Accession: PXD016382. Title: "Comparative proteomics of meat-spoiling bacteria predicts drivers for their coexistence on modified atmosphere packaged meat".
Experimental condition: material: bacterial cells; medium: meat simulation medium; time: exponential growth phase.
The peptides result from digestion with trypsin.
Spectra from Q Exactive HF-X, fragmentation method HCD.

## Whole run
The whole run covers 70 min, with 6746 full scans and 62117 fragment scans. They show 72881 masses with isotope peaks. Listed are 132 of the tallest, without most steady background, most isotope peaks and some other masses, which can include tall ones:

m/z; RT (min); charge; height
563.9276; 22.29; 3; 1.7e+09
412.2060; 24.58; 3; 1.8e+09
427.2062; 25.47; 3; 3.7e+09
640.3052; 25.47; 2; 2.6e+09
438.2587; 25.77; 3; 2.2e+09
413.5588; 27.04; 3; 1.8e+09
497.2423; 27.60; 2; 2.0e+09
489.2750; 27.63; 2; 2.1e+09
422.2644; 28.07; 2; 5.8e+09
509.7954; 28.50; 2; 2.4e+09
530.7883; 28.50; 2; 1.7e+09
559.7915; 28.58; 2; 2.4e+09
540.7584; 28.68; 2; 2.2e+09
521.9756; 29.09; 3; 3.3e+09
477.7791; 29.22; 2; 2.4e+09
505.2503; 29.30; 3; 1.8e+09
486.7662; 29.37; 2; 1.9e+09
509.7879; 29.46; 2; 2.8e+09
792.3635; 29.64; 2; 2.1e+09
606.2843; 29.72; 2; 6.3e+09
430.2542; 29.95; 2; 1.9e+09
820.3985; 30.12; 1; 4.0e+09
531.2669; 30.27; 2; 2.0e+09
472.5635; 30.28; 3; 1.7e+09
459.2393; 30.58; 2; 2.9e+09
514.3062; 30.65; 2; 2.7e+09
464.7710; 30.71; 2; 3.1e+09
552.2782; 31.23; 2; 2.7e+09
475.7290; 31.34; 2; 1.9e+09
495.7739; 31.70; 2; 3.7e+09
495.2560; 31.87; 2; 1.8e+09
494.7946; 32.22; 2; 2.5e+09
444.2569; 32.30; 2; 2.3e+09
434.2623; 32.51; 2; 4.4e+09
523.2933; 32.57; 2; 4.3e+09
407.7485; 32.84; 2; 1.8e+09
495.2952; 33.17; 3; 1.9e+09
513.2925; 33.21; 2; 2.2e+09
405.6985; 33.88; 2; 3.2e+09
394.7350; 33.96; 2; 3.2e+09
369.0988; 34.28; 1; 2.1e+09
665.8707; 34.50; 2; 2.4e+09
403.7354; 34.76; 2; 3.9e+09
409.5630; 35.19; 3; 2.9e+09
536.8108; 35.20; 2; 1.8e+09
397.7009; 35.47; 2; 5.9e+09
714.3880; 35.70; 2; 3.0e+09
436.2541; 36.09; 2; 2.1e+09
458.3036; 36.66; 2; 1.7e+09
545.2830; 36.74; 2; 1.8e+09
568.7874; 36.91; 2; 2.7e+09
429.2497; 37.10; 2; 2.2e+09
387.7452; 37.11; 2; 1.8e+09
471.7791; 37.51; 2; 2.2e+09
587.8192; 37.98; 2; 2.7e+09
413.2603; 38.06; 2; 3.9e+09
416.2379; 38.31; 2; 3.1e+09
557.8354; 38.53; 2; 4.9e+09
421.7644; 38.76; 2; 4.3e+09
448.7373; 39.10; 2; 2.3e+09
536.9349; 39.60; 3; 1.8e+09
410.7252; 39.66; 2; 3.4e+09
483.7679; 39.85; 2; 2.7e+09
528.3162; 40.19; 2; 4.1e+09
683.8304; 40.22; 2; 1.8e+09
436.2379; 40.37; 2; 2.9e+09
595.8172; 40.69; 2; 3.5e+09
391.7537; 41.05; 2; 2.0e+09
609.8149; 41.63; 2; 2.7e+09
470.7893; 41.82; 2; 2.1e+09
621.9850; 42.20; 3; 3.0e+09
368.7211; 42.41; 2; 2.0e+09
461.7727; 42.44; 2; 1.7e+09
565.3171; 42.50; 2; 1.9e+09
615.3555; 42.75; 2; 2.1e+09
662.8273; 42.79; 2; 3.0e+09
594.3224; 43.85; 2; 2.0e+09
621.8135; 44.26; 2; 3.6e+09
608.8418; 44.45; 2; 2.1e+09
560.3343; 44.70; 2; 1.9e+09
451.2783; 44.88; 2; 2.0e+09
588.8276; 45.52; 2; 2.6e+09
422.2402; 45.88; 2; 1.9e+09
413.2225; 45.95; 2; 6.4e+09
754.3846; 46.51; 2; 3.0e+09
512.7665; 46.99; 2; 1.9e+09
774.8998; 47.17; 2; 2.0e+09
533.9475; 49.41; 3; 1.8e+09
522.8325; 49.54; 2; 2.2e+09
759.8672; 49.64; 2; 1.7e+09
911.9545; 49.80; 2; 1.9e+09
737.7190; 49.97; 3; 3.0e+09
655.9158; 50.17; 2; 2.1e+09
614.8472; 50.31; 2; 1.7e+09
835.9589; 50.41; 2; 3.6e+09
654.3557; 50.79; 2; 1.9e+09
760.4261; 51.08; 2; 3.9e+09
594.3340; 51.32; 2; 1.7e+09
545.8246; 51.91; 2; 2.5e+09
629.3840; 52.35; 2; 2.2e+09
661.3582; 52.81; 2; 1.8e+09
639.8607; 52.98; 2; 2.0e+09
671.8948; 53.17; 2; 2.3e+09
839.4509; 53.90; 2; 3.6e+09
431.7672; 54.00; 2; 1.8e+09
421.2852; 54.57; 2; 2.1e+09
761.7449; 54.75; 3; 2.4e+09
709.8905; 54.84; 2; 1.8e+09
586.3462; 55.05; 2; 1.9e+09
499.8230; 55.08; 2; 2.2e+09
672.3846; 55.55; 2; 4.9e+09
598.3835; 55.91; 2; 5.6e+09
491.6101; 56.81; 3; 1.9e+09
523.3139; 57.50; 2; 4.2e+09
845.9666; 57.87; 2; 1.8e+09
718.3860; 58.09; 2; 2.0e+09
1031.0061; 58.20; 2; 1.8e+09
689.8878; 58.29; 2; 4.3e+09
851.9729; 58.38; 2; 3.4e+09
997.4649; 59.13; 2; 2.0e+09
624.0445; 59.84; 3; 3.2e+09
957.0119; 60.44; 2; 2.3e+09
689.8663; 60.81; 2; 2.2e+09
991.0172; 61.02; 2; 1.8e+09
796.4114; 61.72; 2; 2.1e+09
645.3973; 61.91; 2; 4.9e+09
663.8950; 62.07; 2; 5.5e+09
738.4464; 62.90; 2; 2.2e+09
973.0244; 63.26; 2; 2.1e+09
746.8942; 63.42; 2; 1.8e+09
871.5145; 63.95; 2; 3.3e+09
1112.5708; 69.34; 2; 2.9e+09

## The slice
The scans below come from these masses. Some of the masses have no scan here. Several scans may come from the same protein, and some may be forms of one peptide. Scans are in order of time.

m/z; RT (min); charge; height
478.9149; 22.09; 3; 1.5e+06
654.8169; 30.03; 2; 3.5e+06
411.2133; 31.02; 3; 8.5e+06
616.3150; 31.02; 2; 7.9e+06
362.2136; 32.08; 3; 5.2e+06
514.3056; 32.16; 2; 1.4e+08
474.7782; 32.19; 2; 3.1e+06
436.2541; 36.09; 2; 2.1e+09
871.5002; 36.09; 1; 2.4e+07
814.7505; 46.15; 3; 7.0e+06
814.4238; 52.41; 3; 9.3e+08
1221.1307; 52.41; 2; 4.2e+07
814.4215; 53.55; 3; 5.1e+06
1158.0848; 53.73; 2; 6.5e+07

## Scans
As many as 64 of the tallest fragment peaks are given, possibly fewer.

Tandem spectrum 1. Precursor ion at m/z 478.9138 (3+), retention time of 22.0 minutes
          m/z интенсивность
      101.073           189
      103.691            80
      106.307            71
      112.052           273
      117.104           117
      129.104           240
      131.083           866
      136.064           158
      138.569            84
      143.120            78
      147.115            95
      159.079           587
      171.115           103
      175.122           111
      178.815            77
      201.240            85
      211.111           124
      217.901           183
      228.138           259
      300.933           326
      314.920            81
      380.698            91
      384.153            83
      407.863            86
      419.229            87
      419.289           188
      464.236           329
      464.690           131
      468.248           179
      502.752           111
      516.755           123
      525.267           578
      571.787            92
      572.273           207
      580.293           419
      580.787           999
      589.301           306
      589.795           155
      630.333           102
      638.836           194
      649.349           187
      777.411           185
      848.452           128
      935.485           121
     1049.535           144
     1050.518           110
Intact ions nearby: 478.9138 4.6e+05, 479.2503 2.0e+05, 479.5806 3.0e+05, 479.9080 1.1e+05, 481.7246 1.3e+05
Putative IDs:
  SAVQNSAQK(+57.02)SAMR | 90%
Protein: Small ribosomal subunit protein bS20 (rpsT, A0A2R8A1F8)
Peak annotations:
101.07  imm. Q
131.08  a2
143.12  int. AV-CO
159.08  b2
171.12  int. AV
175.12  y1
228.14  int. VQ
380.70  y6-NH3 2+
464.24  y4
468.25  y8 2+
516.76  y9-NH3 2+
525.27  y9 2+
580.29  y10-H2O 2+
580.79  y10-NH3 2+
589.30  y10 2+
638.84  y11 2+
649.35  y5
777.41  y6
848.45  y7
935.49  y8
1049.54  y9

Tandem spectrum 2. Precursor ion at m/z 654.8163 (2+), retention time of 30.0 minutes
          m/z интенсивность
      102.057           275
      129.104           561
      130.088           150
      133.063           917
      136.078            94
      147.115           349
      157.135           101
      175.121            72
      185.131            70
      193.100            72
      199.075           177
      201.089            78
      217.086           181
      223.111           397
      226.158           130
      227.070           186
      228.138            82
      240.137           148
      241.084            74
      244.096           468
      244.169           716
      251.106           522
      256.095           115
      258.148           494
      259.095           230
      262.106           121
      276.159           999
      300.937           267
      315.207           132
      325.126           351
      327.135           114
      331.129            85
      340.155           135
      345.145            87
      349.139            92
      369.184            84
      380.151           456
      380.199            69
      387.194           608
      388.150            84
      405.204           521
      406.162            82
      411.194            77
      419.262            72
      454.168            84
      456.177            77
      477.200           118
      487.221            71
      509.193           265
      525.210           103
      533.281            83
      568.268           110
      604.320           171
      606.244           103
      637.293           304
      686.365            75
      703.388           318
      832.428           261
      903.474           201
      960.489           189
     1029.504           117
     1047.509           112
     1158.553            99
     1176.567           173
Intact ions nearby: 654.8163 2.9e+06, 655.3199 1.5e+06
Putative IDs:
  KFEQAVEAGSEN | 98%
Protein: Small ribosomal subunit protein bS20 (rpsT, A0A2R8A1F8)
Peak annotations:
102.06  imm. E
133.06  y1
244.10  y2-H2O
262.11  y2
331.13  y3-H2O
345.15  int. EAGS
349.14  y3
388.15  y4-H2O
406.16  y4
477.20  y5
533.28  b4
604.32  b5
606.24  y6
686.37  b6-NH3
703.39  b6
832.43  b7
903.47  b8
960.49  b9
1029.50  b10-H2O
1047.51  b10
1158.55  b11-H2O
1176.57  b11

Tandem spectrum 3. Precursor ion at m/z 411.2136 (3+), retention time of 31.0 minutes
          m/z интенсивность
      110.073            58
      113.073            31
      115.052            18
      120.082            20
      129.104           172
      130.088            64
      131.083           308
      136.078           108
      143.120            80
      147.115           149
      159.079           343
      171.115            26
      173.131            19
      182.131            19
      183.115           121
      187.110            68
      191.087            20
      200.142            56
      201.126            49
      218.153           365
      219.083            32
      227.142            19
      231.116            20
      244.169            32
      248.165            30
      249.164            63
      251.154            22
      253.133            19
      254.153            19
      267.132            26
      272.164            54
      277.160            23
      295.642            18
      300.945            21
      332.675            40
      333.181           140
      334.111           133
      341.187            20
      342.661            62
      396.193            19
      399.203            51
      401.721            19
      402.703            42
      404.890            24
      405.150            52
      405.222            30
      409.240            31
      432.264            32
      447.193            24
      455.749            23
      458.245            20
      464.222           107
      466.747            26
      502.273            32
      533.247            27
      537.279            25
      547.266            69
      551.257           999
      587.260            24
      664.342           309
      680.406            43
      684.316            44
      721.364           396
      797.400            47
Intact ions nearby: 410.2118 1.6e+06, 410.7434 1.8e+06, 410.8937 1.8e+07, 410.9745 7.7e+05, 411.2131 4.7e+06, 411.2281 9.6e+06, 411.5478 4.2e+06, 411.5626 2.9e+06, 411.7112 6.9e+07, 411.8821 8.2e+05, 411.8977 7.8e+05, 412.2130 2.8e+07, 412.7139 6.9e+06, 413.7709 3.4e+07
Putative IDs:
  SAYILHENER | 90%
Protein: a variant or close relative of Magnesium-transporting ATPase (CKN69_02960, A0A7Z8CZQ0)
Peak annotations:
110.07  imm. H
131.08  a2
136.08  imm. Y
159.08  b2
342.66  y5 2+
399.20  y6 2+
455.75  y7 2+
537.28  y8 2+
684.32  y5
797.40  y6

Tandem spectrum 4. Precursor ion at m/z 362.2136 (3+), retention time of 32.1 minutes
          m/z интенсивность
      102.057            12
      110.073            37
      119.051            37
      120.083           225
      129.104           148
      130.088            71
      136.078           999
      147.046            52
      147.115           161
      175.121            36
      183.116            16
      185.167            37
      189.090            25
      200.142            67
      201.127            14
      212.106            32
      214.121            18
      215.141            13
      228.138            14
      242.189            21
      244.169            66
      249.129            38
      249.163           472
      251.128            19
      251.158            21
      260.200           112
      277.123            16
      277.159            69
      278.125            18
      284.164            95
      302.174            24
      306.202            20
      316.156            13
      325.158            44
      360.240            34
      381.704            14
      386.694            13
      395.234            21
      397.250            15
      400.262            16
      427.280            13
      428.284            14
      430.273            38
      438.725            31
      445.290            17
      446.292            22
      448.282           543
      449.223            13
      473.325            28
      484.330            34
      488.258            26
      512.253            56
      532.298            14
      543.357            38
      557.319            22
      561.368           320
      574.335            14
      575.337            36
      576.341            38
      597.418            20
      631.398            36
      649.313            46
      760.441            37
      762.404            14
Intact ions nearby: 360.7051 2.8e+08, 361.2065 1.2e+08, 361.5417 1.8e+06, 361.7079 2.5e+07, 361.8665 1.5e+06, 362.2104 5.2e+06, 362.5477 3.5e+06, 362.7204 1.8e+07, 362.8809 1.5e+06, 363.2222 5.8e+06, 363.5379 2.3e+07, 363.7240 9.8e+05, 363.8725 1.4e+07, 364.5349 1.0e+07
Putative IDs:
  PNIESAIK(+57.02)R | 40%
Protein: Small ribosomal subunit protein bS20 (rpsT, A0A2R8A1F8), if the peptide is right
Peak annotations:
102.06  imm. E
175.12  y1
212.11  b2
360.24  y2
473.33  y3
631.40  y5
760.44  y6

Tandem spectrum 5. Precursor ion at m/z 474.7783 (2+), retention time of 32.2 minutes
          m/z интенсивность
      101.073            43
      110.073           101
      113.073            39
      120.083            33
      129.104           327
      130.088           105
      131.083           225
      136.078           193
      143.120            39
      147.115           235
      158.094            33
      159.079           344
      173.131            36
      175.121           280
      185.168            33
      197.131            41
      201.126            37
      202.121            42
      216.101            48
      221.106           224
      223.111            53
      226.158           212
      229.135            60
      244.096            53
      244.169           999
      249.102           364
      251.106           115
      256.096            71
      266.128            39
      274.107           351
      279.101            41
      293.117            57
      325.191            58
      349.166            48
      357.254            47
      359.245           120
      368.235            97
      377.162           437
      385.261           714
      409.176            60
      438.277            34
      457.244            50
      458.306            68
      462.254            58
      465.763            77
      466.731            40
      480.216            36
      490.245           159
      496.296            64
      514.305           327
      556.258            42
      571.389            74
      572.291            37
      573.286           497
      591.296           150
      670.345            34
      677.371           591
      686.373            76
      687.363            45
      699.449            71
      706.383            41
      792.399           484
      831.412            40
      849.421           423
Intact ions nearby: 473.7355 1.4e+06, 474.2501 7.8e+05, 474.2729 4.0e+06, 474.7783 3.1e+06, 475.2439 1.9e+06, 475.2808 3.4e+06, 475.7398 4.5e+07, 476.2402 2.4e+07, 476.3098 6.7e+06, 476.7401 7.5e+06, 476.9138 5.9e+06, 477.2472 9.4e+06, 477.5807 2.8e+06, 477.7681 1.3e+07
Putative IDs: no confident match

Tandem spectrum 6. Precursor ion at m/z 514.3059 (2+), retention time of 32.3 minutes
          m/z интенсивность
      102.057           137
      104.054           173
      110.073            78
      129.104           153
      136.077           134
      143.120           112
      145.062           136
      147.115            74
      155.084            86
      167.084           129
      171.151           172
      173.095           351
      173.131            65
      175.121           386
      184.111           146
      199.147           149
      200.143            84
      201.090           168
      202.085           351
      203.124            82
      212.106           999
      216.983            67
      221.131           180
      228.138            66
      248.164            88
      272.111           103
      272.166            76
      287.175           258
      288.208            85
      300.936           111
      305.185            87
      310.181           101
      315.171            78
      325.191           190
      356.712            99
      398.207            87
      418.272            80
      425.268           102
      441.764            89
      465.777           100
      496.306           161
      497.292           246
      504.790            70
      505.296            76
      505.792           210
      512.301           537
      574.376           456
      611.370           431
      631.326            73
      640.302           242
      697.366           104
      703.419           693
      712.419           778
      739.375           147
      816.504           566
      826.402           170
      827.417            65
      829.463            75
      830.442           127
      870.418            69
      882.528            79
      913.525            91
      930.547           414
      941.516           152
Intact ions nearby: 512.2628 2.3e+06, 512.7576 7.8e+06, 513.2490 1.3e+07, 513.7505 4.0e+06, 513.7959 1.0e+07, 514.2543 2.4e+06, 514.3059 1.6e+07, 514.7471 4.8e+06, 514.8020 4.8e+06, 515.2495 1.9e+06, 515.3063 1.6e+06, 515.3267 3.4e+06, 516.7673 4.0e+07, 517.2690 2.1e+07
Putative IDs:
  PNIESAIKR | 99%
Protein: Small ribosomal subunit protein bS20 (rpsT, A0A2R8A1F8)
Peak annotations:
102.06  imm. E
175.12  y1
184.11  a2
212.11  b2
272.17  int. SAI
325.19  b3
465.78  y8 2+
505.30  precursor-H2O 2+
505.79  precursor-NH3 2+
574.38  y5
703.42  y6
816.50  y7
913.53  y8-NH3
930.55  y8

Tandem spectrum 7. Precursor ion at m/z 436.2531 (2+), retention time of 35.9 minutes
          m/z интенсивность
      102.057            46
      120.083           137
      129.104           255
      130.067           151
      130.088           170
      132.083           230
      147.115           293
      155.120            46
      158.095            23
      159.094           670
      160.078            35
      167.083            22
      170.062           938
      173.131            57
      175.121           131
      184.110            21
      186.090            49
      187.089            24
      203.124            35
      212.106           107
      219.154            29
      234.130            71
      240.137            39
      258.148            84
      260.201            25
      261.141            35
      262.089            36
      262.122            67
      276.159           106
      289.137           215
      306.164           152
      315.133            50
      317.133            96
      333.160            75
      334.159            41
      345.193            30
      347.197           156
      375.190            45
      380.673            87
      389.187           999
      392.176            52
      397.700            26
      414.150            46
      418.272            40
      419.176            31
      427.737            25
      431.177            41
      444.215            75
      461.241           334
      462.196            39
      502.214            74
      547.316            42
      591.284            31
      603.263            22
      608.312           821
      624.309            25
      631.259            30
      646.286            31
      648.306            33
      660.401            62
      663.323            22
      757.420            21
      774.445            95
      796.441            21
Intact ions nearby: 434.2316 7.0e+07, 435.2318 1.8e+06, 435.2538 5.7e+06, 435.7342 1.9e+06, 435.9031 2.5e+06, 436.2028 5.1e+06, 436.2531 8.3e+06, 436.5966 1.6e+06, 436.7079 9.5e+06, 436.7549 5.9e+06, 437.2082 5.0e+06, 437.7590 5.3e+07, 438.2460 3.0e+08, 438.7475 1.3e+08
Compared with scan 6, the neutral mass is about 156.11 Da lighter. Shared peaks include that scan's b2. Shifted by that mass: scan 6's y5 to 418.27 (y4 here), y6 to 547.32 (y5 here), y7 to 660.40 (y6 here), y8 to 774.45 (y7 here).
Putative IDs:
  PNIESAIK | 90%
Protein: Small ribosomal subunit protein bS20 (rpsT, A0A2R8A1F8)
Peak annotations:
102.06  imm. E
129.10  y1-H2O
130.09  y1-NH3
147.12  y1
184.11  a2
212.11  b2
260.20  y2
418.27  y4
427.74  precursor-NH3 2+
547.32  y5
660.40  y6
757.42  y7-NH3
774.45  y7

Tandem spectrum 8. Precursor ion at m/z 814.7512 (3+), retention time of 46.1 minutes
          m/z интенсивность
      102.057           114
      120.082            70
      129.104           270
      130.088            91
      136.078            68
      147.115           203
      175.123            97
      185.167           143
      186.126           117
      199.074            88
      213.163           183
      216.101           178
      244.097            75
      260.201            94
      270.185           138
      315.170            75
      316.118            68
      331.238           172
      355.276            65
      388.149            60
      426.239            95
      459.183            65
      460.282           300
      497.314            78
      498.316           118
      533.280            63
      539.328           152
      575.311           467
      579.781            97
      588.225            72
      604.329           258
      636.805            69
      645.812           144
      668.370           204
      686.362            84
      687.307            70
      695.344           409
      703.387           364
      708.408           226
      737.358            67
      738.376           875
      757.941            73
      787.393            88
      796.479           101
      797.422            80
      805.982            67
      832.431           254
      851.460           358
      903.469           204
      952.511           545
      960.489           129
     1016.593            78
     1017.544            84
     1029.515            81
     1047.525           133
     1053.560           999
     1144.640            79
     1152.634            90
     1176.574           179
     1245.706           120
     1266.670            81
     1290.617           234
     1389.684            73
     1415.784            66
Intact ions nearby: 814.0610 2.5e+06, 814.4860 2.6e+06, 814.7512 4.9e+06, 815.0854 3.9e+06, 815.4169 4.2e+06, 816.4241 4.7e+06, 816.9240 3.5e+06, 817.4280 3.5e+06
Against scan 2, the neutral mass is about 1133.61 Da heavier. Shared peaks include scan 2's b4, b6, b7, b8, b9, b10 and b11. Moved by the same mass: scan 2's y1 to 1266.67 (y11 here).
Putative IDs:
  KFEQAVEAGSENVTTLYN(+0.98)EAIK | 99%
Protein: Small ribosomal subunit protein bS20 (rpsT, A0A2R8A1F8)
Peak annotations:
102.06  imm. E
120.08  imm. F
129.10  y1-H2O
130.09  y1-NH3
136.08  imm. Y
147.12  y1
216.10  int. AGS
244.10  int. EN
260.20  y2
315.17  int. NVT
316.12  int. N(+0.98)EA
331.24  y3
388.15  int. GSEN
426.24  y7 2+
460.28  y4
533.28  b4
575.31  y5
579.78  b11-H2O 2+
636.81  b12-H2O 2+
645.81  b12 2+
686.36  b6-NH3
695.34  b13 2+
703.39  b6
737.36  b14-NH3 2+
738.38  y6
787.39  b15-H2O 2+
832.43  b7
851.46  y7
903.47  b8
952.51  y8
960.49  b9
1029.52  b10-H2O
1047.53  b10
1053.56  y9
1152.63  y10
1176.57  b11
1266.67  y11
1290.62  b12
1389.68  b13

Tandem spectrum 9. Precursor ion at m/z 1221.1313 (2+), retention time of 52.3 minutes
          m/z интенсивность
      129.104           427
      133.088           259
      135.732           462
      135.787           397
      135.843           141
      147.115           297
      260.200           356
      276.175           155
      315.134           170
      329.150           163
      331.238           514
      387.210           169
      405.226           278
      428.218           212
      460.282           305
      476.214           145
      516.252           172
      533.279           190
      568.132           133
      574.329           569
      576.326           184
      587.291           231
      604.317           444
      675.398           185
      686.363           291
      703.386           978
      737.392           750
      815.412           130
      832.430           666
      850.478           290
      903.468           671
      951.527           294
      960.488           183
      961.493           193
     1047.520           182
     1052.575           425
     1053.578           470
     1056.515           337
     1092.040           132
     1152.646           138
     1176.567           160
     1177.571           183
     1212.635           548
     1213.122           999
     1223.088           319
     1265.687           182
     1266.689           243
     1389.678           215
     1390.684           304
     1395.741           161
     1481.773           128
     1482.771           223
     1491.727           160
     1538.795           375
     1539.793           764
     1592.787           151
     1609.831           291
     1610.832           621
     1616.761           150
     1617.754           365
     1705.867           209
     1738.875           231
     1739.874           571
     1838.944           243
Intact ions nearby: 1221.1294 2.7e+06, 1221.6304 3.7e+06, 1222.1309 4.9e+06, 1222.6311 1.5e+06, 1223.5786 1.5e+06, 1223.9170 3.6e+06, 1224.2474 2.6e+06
Compared with scan 8, the neutral mass is about 0.98 Da lighter. The peaks in common include scan 8's b9, b10, b11, b13, y1, y2, y3 and y4. Moved by the same mass: scan 8's y5 to 574.33, y6 to 737.39, y7 to 850.48, y8 to 951.53, y9 to 1052.58.
Putative IDs:
  KFEQAVEAGSENVTTLYNEAIK | 99%
Protein: Small ribosomal subunit protein bS20 (rpsT, A0A2R8A1F8)
Peak annotations:
129.10  y1-H2O
147.12  y1
260.20  y2
276.18  b2
315.13  int. NEA
329.15  int. EQA
331.24  y3
387.21  b3-H2O
428.22  int. EQAV
460.28  y4
516.25  b4-NH3
533.28  b4
574.33  y5
587.29  b5-NH3
604.32  b5
686.36  b6-NH3
703.39  b6
737.39  y6
832.43  b7
850.48  y7
903.47  b8
951.53  y8
960.49  b9
961.49  b9 isotope
1047.52  b10
1052.58  y9
1053.58  y9 isotope
1176.57  b11
1177.57  b11 isotope
1265.69  y11
1266.69  y11 isotope
1389.68  b13
1390.68  b13 isotope
1481.77  y13
1482.77  y13 isotope
1538.80  y14
1592.79  y15-NH3
1609.83  y15
1738.88  y16

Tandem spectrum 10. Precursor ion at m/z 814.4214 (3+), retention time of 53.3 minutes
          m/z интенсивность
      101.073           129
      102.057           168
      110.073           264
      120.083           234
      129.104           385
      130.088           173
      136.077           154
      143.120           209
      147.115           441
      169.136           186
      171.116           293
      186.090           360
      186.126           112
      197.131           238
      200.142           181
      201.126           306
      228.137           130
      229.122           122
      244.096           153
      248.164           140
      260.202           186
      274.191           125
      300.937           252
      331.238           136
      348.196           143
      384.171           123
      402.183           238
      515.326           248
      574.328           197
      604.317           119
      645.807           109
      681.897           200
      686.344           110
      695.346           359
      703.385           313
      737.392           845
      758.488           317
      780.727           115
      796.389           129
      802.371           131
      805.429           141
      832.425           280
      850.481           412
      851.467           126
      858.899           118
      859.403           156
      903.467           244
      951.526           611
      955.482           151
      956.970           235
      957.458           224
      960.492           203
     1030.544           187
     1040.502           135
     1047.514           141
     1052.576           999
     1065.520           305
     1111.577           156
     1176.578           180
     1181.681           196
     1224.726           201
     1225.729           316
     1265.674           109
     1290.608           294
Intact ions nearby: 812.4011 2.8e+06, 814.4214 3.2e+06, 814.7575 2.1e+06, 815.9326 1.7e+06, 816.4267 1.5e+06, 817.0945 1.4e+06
The same neutral mass as scan 9, in a different charge state. Shared peaks include scan 9's y2, y3, y5, y6, y7, y8, y9 and y11.
Putative IDs:
  KFEQAVEAGSENVTTLYNEAIK | 99%
Protein: Small ribosomal subunit protein bS20 (rpsT, A0A2R8A1F8)
Peak annotations:
101.07  imm. Q
102.06  imm. E
120.08  imm. F
129.10  y1-H2O
130.09  y1-NH3
136.08  imm. Y
143.12  int. AV-CO
147.12  y1
171.12  int. AV
201.13  int. VT
229.12  int. VE
244.10  int. EN
260.20  y2
331.24  y3
574.33  y5
604.32  b5
645.81  b12 2+
686.34  b13-H2O 2+
695.35  b13 2+
703.39  b6
737.39  y6
796.39  b15 2+
805.43  y15 2+
832.43  b7
850.48  y7
903.47  b8
951.53  y8
960.49  b9
1047.51  b10
1052.58  y9
1176.58  b11
1265.67  y11
1290.61  b12

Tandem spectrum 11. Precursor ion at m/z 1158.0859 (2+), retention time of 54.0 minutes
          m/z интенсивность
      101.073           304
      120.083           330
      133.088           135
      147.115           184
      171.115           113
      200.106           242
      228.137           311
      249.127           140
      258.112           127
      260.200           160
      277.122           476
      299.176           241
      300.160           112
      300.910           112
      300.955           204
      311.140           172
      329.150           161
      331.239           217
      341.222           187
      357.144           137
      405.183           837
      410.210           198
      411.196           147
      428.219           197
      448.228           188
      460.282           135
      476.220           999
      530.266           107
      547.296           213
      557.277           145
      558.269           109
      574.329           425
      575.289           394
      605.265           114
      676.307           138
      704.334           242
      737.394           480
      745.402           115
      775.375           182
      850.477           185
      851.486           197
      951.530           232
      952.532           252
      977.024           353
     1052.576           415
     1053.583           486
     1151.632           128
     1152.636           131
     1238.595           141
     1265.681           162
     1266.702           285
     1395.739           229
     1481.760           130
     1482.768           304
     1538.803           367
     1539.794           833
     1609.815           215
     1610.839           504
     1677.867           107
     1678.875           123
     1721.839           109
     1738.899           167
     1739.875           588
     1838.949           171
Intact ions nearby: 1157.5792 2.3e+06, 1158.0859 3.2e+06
Putative IDs:
  FEQAVEAGSENVTTLYNEAIK as its M+2 isotope | 98%
Protein: Small ribosomal subunit protein bS20 (rpsT, A0A2R8A1F8)
Peak annotations:
101.07  imm. Q
120.08  imm. F
147.12  y1
171.12  int. AV
200.11  int. QA
249.13  a2
258.11  int. EQ
260.20  y2
277.12  b2
299.18  int. QAV
300.16  int. AVE
311.14  int. EQA-H2O
329.15  int. EQA
331.24  y3
405.18  b3
428.22  int. EQAV
448.23  a4
460.28  y4
476.22  b4
547.30  a5
557.28  b5-H2O
558.27  b5-NH3
574.33  y5
575.29  b5
704.33  b6
737.39  y6
775.38  b7
850.48  y7
851.49  y7 isotope
951.53  y8
952.53  y8 isotope
1052.58  y9
1053.58  y9 isotope
1151.63  y10
1152.64  y10 isotope
1265.68  y11
1481.76  y13
1482.77  y13 isotope
1538.80  y14
1539.79  y14 isotope
1609.82  y15
1721.84  y16-NH3

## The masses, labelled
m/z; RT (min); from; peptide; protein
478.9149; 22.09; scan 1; SAVQNSAQK(+57.02)SAMR; rpsT
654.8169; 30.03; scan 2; KFEQAVEAGSEN; rpsT
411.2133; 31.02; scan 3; SAYILHENER; a variant or close relative of Magnesium-transporting ATPase (A0A7Z8CZQ0)
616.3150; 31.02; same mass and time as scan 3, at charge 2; SAYILHENER; a variant or close relative of Magnesium-transporting ATPase (A0A7Z8CZQ0)
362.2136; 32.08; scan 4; PNIESAIK(+57.02)R (only a guess); rpsT, if the peptide is right
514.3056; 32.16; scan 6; PNIESAIKR; rpsT
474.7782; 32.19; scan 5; not assigned; -
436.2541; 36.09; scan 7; PNIESAIK; rpsT
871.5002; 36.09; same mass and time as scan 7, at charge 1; PNIESAIK; rpsT
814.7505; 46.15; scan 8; KFEQAVEAGSENVTTLYN(+0.98)EAIK; rpsT
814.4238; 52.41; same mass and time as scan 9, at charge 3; KFEQAVEAGSENVTTLYNEAIK; rpsT
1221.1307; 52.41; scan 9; KFEQAVEAGSENVTTLYNEAIK; rpsT
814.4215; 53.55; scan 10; KFEQAVEAGSENVTTLYNEAIK; rpsT
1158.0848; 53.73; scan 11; FEQAVEAGSENVTTLYNEAIK as its M+2 isotope; rpsT

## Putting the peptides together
- Scans 1, 2, 6, 7, 8, 9, 10 and 11: 6 peptides of Small ribosomal subunit protein bS20 (rpsT, A0A2R8A1F8). These scans cover residues 2-10, 17-29 and 34-55 of its 84 residues. Scan 4 may belong here too.